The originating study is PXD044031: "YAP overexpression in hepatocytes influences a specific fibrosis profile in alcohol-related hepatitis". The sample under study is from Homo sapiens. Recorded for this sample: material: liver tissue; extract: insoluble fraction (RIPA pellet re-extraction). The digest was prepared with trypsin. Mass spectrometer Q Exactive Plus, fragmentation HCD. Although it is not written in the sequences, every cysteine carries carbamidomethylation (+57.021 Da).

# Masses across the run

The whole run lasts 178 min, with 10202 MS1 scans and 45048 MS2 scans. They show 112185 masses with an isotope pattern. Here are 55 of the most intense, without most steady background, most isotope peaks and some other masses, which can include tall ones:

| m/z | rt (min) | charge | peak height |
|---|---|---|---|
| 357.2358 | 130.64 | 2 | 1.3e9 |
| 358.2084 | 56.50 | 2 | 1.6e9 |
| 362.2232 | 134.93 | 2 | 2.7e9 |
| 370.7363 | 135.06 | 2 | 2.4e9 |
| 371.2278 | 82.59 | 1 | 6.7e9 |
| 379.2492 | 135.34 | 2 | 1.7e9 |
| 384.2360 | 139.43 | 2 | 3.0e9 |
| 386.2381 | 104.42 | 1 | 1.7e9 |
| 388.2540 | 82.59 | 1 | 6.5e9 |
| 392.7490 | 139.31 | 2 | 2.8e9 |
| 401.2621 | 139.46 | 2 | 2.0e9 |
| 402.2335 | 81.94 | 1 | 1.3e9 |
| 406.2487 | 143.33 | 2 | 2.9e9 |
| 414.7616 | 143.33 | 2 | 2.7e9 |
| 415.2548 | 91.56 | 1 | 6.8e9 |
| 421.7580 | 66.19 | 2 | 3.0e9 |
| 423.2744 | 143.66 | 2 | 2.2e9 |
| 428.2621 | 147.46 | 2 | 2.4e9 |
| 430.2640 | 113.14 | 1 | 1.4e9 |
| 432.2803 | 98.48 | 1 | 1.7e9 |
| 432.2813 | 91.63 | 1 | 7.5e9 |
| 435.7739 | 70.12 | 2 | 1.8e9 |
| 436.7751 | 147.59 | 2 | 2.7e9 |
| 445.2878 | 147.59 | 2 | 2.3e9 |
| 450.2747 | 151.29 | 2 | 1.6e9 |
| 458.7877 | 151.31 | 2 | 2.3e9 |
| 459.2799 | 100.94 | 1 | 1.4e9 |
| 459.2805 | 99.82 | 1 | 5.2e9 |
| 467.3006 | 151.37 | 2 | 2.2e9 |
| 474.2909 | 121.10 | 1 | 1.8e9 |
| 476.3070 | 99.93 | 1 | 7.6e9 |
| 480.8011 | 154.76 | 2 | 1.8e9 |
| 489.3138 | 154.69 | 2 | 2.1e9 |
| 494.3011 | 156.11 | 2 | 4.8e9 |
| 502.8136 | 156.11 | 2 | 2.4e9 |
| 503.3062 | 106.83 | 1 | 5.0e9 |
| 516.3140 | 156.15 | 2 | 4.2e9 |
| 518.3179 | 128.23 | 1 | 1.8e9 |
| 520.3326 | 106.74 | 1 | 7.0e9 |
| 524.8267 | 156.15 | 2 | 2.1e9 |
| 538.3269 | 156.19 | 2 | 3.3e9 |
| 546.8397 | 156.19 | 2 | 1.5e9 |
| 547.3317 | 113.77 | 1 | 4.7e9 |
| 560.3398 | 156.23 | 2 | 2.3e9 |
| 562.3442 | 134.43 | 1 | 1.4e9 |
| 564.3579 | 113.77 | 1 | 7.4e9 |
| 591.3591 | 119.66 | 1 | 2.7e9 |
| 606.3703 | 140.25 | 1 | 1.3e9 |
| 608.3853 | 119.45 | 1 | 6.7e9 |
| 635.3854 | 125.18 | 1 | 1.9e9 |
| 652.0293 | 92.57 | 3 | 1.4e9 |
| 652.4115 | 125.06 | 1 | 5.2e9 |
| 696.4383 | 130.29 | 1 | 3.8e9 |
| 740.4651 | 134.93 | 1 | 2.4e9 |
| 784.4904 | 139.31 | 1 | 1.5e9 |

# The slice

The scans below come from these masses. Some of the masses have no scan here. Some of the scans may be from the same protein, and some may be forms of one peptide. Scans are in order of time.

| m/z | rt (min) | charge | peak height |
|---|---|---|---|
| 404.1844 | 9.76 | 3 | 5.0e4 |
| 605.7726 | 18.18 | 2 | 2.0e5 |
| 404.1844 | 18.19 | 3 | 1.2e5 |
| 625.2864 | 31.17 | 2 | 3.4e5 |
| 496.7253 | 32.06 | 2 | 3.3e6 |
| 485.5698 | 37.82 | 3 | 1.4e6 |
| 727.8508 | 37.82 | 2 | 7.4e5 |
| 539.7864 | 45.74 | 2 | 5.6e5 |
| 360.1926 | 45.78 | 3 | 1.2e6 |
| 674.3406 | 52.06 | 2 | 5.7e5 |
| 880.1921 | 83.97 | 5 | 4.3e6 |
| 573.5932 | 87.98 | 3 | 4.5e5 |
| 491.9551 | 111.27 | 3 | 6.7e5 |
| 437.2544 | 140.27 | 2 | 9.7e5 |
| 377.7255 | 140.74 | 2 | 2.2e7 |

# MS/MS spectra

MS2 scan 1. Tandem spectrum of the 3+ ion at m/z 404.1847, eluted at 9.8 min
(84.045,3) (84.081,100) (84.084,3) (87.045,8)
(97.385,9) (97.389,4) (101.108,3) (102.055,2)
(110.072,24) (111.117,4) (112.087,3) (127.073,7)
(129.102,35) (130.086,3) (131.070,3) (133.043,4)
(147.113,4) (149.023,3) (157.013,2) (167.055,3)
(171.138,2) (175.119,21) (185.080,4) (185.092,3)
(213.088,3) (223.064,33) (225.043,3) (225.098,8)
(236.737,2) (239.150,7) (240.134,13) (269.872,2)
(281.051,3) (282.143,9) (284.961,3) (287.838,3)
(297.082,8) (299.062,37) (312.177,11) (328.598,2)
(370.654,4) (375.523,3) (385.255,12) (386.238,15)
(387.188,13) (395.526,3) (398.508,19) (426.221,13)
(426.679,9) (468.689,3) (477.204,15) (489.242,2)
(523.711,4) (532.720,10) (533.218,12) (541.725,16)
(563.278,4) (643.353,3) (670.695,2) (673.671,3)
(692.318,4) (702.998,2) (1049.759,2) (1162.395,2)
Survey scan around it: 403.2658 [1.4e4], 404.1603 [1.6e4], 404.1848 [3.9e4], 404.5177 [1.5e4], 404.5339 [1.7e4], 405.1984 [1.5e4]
Best hit: KETCEHNHR
Estimated probability: 0.99
Protein: Nidogen-2 (NID2, Q14112)
Fragment annotation: 175.12 is y1, 312.18 is y2, 426.22 is y3, 563.28 is y4, 282.14 is y4^2, 692.32 is y5, 426.68 is y6^2, 477.20 is y7^2, 541.73 is y8^2, 468.69 is y7-17^2, 532.72 is y8-18^2, 240.13 is b2-18, 101.11 is a1, 398.51 is prec-17^3, 84.05 is immonium E-18, 84.08 is immonium K-17, 102.06 is immonium E, 110.07 is immonium H, 112.09 is immonium R-17, 133.04 is immonium C(cam), 533.22 is y8-18^2 13C

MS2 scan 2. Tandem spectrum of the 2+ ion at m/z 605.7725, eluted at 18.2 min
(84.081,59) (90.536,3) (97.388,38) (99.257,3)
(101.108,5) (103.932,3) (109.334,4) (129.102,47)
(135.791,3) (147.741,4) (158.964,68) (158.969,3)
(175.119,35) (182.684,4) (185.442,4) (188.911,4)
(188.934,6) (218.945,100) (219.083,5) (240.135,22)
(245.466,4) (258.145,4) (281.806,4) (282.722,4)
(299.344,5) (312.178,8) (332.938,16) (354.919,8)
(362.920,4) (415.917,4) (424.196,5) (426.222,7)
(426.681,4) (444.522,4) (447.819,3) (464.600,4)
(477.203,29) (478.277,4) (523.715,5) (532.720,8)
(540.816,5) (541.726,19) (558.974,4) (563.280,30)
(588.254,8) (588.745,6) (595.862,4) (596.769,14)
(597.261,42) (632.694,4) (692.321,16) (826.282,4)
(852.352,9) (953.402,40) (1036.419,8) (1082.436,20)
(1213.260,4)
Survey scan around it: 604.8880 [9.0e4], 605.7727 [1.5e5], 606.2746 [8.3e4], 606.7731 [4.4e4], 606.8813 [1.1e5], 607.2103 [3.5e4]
The same neutral mass as scan 1, in a different charge state, but 8 min later. Recurring here: scan 1's y1, y2, y3, y4, y5, y6^2, y7^2 and y8^2.
Best hit: KETCEHNHR
Estimated probability: 0.99
Protein: Nidogen-2 (NID2, Q14112)
Fragment annotation: 175.12 is y1, 312.18 is y2, 426.22 is y3, 563.28 is y4, 692.32 is y5, 852.35 is y6, 426.68 is y6^2, 953.40 is y7, 477.20 is y7^2, 1082.44 is y8, 541.73 is y8^2, 258.15 is b2, 1036.42 is b8, 532.72 is y8-18^2, 240.14 is b2-18, 101.11 is a1, 596.77 is prec-18^2, 597.26 is prec-17^2, 84.08 is immonium K-17

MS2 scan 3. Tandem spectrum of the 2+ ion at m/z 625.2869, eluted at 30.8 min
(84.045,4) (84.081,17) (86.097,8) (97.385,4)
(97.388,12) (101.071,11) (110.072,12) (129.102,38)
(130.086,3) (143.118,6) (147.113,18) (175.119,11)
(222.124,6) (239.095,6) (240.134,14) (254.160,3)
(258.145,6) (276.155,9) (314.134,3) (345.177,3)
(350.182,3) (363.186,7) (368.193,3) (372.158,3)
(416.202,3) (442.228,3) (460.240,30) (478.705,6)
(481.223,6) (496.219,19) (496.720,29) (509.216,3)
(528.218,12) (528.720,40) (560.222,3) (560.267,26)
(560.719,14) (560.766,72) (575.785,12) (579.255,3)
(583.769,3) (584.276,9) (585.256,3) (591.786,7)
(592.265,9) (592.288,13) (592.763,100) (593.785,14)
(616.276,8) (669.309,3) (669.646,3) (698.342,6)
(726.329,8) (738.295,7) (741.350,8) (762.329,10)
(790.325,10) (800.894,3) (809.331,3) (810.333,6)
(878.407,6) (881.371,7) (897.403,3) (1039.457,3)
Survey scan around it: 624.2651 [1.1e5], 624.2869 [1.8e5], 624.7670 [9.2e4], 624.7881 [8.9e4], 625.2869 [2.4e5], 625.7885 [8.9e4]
Best hit: [-17.0265]-QLM[+15.9949]HSGHPSEK
Estimated probability: 0.99
Protein: Spectrin beta chain, non-erythrocytic 1 (SPTBN1, Q01082)
Fragment annotation: 147.11 is y1, 276.16 is y2, 363.19 is y3, 460.24 is y4, 741.35 is y7, 878.41 is y8, 372.16 is b3, 509.22 is b4, 790.33 is b7, 129.10 is y1-18, 130.09 is y1-17, 258.15 is y2-18, 345.18 is y3-18, 442.23 is y4-18, 560.77 is y10-18^2, 726.33 is b7-64, 478.71 is b9-18^2, 1039.46 is b10-64, 84.05 is a1, 481.22 is a4, 762.33 is a7, 616.28 is prec-18^2, 314.13 is internal PSE, 84.08 is immonium K-17, 86.10 is immonium L/I, 101.07 is immonium Q, 110.07 is immonium H

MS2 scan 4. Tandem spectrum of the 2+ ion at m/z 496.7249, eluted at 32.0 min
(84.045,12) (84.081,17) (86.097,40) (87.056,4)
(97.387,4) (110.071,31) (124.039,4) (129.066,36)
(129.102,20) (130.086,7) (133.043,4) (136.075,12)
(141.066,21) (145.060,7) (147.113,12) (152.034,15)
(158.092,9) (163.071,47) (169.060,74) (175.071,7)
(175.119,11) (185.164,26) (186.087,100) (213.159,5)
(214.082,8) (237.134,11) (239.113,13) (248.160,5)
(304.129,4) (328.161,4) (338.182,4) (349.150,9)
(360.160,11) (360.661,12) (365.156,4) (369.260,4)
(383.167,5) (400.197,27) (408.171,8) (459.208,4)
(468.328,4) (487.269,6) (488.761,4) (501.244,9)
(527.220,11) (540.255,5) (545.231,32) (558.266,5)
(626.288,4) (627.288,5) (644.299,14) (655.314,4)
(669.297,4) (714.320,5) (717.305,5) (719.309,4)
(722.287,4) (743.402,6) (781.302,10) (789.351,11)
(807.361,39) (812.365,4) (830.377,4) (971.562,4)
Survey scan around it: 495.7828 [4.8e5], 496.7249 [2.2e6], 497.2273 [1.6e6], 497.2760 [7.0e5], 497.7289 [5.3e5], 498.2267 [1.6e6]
Best hit: GQYVHTGSSG
Estimated probability: 0.99
Protein: Fructose-bisphosphate aldolase B (ALDOB, P05062)
Fragment annotation: 163.07 is y2, 408.17 is y5, 545.23 is y6, 644.30 is y7, 807.36 is y8, 186.09 is b2, 349.15 is b3, 830.38 is b8, 459.21 is b9^2, 145.06 is y2-18, 527.22 is y6-18, 626.29 is y7-18, 789.35 is y8-18, 169.06 is b2-17, 669.30 is b6-17, 812.37 is b8-18, 158.09 is a2, 175.07 is internal SS, 237.13 is internal VH, 239.11 is internal HT, 338.18 is internal VHT, 383.17 is internal HTGS, 400.20 is internal YVH, 501.24 is internal YVHT, 84.05 is immonium Q-17, 110.07 is immonium H, 136.08 is immonium Y

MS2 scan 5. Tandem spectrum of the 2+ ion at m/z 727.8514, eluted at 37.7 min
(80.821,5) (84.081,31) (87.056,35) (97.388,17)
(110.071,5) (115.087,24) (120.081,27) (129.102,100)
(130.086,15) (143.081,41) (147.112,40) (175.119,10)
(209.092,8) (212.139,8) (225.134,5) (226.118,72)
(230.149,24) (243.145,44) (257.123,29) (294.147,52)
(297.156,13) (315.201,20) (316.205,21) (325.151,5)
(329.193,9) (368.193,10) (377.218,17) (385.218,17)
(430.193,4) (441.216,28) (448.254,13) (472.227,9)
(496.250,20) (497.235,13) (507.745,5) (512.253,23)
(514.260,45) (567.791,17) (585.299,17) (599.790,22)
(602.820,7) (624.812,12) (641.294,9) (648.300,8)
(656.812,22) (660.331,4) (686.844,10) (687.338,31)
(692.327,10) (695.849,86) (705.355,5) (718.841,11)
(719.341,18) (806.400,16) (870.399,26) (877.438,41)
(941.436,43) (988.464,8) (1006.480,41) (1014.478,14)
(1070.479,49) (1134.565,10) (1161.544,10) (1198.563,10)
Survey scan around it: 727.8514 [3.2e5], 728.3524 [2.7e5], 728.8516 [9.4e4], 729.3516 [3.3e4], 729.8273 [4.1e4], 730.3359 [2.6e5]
Best hit: AANKEATQEAFM[+15.9949]K
Estimated probability: 0.99
Protein: Fructose-bisphosphate aldolase B (ALDOB, P05062)
Fragment annotation: 147.11 is y1, 294.15 is y2, 441.22 is y3, 512.25 is y4, 641.29 is y5, 870.40 is y7, 941.44 is y8, 1070.48 is y9, 1198.56 is y10, 599.79 is y10^2, 656.81 is y11^2, 692.33 is y12^2, 143.08 is b2, 257.12 is b3, 385.22 is b4, 514.26 is b5, 585.30 is b6, 472.23 is b9^2, 1014.48 is b10, 507.75 is b10^2, 1161.54 is b11, 129.10 is y1-18, 130.09 is y1-17, 230.15 is y2-64, 377.22 is y3-64, 448.25 is y4-64, 705.36 is y6-64, 806.40 is y7-64, 877.44 is y8-64, 1006.48 is y9-64, 567.79 is y10-64^2, 624.81 is y11-64^2, 648.30 is y11-17^2, 660.33 is y12-64^2, 368.19 is b4-17, 496.25 is b5-18, 497.24 is b5-17, 115.09 is a2, 695.85 is prec-64^2, 718.84 is prec-18^2, 719.34 is prec-17^2, 243.15 is internal NK, 430.19 is internal EATQ, 84.08 is immonium K-17, 87.06 is immonium N, 120.08 is immonium F

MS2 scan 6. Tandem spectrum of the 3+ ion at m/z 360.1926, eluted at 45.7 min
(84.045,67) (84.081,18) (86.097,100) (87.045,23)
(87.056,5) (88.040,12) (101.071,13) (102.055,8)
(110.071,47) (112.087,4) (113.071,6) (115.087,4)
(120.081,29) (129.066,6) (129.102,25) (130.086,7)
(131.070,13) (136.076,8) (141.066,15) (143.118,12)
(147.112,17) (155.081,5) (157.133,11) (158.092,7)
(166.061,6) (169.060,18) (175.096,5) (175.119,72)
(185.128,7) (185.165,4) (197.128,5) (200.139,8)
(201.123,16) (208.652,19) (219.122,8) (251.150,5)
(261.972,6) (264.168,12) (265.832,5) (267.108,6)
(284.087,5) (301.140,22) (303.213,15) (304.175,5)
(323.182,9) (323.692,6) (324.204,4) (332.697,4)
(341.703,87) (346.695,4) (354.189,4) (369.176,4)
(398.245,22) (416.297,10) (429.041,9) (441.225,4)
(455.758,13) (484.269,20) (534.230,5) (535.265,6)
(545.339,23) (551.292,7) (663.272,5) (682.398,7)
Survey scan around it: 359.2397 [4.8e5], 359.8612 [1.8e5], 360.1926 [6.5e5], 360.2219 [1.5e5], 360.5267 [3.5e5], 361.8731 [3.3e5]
Best hit: [-17.0265]-QGDIHELKR
Estimated probability: 0.99
Protein: Keratin, type I cytoskeletal 23 (KRT23, Q9C075) (or a close relative), a common contaminant
Fragment annotation: 175.12 is y1, 303.21 is y2, 416.30 is y3, 208.65 is y3^2, 545.34 is y4, 682.40 is y5, 341.70 is y5^2, 398.25 is y6^2, 265.83 is y6^3, 455.76 is y7^2, 304.18 is y7^3, 484.27 is y8^2, 323.18 is y8^3, 169.06 is b2, 284.09 is b3, 534.23 is b5, 663.27 is b6, 158.09 is y1-17, 200.14 is y3-17^2, 264.17 is y4-18^2, 332.70 is y5-18^2, 84.05 is a1, 141.07 is a2, 354.19 is prec-18^3, 251.15 is internal IH, 267.11 is internal HE, 84.08 is immonium K-17, 86.10 is immonium L/I, 88.04 is immonium D, 101.07 is immonium Q, 102.06 is immonium E, 110.07 is immonium H, 112.09 is immonium R-17

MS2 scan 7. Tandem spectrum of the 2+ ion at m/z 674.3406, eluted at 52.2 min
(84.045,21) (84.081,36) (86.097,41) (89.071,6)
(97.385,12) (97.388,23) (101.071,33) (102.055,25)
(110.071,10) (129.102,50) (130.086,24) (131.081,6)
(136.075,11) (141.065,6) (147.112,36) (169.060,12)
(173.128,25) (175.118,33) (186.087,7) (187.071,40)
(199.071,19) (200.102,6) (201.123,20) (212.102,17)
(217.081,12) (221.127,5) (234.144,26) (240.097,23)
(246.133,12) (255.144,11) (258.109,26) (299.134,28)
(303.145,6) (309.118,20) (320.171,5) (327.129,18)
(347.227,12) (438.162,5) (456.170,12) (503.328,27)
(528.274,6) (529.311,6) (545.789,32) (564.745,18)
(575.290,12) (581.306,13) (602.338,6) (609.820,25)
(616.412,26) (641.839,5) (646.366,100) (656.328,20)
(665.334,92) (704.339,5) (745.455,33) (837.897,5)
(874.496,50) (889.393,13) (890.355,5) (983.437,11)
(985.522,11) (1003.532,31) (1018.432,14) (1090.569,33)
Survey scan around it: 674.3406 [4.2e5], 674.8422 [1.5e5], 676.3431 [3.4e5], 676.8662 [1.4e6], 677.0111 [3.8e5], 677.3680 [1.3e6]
Best hit: EGASEEEIRLSK
Estimated probability: 0.99
Protein: Liver carboxylesterase 1 (CES1, P23141)
Fragment annotation: 147.11 is y1, 234.14 is y2, 347.23 is y3, 503.33 is y4, 616.41 is y5, 745.46 is y6, 874.50 is y7, 1003.53 is y8, 1090.57 is y9, 545.79 is y9^2, 581.31 is y10^2, 609.82 is y11^2, 187.07 is b2, 258.11 is b3, 129.10 is y1-18, 130.09 is y1-17, 985.52 is y8-18, 169.06 is b2-18, 240.10 is b3-18, 327.13 is b4-18, 456.17 is b5-18, 983.44 is b9-18, 102.06 is a1, 665.33 is prec-18^2, 173.13 is internal LS-28, 199.07 is internal SE-18, 201.12 is internal LS, 217.08 is internal SE, 528.27 is internal EEIR, 84.05 is immonium E-18, 84.08 is immonium K-17, 86.10 is immonium L/I

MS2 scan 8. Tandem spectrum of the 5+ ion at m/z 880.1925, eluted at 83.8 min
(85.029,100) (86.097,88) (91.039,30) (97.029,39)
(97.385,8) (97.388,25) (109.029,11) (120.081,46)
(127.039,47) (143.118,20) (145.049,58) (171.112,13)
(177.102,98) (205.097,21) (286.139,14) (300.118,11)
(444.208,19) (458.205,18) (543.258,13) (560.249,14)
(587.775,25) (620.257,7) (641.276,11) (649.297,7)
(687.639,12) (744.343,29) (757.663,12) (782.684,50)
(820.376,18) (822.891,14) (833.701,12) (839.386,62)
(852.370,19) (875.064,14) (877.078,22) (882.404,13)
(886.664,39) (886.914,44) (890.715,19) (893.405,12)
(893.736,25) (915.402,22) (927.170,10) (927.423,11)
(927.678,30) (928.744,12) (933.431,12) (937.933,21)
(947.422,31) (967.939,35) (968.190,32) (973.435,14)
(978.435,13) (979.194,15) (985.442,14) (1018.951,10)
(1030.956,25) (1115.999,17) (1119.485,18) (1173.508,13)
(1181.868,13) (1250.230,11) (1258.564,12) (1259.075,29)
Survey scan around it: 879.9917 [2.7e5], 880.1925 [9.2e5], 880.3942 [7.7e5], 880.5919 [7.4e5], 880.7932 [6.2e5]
Best hit: GLDYENKDWCPELEELHYQAAWRNMQWDHCTSVSK via the M+1 peak
Estimated probability: 0.55
Protein: Serine-protein kinase ATM (ATM, Q13315), if the peptide is right
Fragment annotation: 1119.49 is y9, 560.25 is y9^2, 171.11 is b2, 286.14 is b3, 820.38 is b7, 915.40 is y8-18, 458.21 is y8-18^2, 143.12 is a2, 86.10 is immonium L/I

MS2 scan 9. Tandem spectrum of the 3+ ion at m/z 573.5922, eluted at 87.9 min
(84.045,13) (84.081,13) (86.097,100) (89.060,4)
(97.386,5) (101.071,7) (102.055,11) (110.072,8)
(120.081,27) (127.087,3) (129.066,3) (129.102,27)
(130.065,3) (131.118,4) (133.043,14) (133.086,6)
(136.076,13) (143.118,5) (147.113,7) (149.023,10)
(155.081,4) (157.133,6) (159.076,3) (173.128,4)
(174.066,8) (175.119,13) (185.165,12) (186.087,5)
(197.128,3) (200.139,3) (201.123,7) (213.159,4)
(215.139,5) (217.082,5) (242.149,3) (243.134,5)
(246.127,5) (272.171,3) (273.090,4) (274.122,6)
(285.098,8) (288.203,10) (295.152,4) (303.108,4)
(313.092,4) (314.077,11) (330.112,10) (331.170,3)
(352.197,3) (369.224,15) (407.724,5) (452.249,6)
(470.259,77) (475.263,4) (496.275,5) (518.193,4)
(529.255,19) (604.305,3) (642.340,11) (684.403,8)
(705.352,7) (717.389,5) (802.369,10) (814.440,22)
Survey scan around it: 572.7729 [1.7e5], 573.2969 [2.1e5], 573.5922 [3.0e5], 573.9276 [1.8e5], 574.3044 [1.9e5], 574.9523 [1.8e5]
Best hit: LCDELTGQCICPPR
Estimated probability: 0.99
Protein: Laminin subunit alpha-5 (LAMA5, O15230)
Fragment annotation: 175.12 is y1, 272.17 is y2, 369.22 is y3, 529.26 is y4, 642.34 is y5, 802.37 is y6, 274.12 is b2, 518.19 is b4, 352.20 is y3-17, 246.13 is a2, 84.05 is immonium E-18, 86.10 is immonium L/I, 101.07 is immonium Q, 102.06 is immonium E, 133.04 is immonium C(cam)

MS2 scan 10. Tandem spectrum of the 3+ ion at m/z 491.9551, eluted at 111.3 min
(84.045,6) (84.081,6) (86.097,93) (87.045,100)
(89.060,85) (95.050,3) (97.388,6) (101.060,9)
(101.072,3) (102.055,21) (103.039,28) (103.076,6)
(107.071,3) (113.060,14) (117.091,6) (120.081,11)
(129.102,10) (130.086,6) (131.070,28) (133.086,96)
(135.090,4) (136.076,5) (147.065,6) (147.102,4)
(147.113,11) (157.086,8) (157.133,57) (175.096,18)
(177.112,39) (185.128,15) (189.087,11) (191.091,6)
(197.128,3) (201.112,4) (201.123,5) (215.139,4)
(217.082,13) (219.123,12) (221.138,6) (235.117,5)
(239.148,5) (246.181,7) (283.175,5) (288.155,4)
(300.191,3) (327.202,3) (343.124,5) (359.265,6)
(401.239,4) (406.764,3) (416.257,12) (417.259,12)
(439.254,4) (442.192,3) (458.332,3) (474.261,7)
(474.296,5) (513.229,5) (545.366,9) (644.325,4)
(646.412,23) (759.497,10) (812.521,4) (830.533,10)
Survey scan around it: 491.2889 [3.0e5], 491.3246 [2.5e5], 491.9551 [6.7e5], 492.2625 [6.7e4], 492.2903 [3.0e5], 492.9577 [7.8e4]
Best hit: AISESGVALTSVLVK
Estimated probability: 0.99
Protein: Liver carboxylesterase 1 (CES1, P23141) (or a close relative)
Fragment annotation: 147.11 is y1, 246.18 is y2, 359.27 is y3, 458.33 is y4, 545.37 is y5, 646.41 is y6, 759.50 is y7, 830.53 is y8, 185.13 is b2, 644.33 is b7, 129.10 is y1-18, 130.09 is y1-17, 812.52 is y8-18, 406.76 is y8-18^2, 157.13 is a2, 288.16 is internal TSV, 300.19 is internal SVL, 401.24 is internal LTSV, 84.05 is immonium E-18, 84.08 is immonium K-17, 86.10 is immonium L/I, 102.06 is immonium E

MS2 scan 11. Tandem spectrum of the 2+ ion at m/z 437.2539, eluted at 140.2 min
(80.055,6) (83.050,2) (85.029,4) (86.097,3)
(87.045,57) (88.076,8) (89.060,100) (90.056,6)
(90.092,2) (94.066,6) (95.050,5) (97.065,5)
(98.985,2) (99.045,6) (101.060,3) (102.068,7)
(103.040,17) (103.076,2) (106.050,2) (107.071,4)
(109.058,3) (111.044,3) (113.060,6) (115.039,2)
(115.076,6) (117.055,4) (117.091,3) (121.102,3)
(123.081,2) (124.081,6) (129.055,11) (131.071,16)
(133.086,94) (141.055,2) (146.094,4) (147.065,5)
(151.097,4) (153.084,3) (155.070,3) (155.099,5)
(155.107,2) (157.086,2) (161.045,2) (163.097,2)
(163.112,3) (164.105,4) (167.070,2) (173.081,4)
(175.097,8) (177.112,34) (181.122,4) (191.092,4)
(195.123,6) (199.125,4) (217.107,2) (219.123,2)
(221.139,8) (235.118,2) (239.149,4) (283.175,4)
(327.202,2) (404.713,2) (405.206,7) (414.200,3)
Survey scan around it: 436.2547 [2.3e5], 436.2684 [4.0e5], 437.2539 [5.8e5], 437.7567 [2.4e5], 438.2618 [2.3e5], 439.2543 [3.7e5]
Best hit: unknown

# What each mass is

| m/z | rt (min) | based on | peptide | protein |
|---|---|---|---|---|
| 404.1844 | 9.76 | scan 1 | KETCEHNHR | NID2 |
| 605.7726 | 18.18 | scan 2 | KETCEHNHR | NID2 |
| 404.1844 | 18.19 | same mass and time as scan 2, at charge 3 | KETCEHNHR | NID2 |
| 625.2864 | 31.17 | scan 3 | [-17.0265]-QLM[+15.9949]HSGHPSEK | SPTBN1 |
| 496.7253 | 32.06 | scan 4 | GQYVHTGSSG | ALDOB |
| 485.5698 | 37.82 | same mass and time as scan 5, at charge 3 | AANKEATQEAFM[+15.9949]K | ALDOB |
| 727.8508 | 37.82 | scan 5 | AANKEATQEAFM[+15.9949]K | ALDOB |
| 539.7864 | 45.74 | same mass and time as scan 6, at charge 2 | [-17.0265]-QGDIHELKR | KRT23 (or a close relative), a contaminant |
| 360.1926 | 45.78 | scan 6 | [-17.0265]-QGDIHELKR | KRT23 (or a close relative), a contaminant |
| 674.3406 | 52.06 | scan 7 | EGASEEEIRLSK | CES1 |
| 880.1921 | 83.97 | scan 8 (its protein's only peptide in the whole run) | GLDYENKDWCPELEELHYQAAWRNMQWDHCTSVSK via the M+1 peak (uncertain) | ATM, if the peptide is right (rests on one peptide) |
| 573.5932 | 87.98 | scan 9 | LCDELTGQCICPPR | LAMA5 |
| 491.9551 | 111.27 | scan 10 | AISESGVALTSVLVK | CES1 (or a close relative) |
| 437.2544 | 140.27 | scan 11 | unlabelled | - |
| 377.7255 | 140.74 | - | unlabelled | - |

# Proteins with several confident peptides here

- Scans 4 and 5: 2 peptides of Fructose-bisphosphate aldolase B (ALDOB, P05062). These scans cover residues 318-330 and 341-350 of its 364 residues.
- Scans 7 and 10: 2 peptides of Liver carboxylesterase 1 (CES1, P23141). These scans cover residues 243-257 and 483-494 of its 567 residues. 1 of the peptides could also come from a close relative.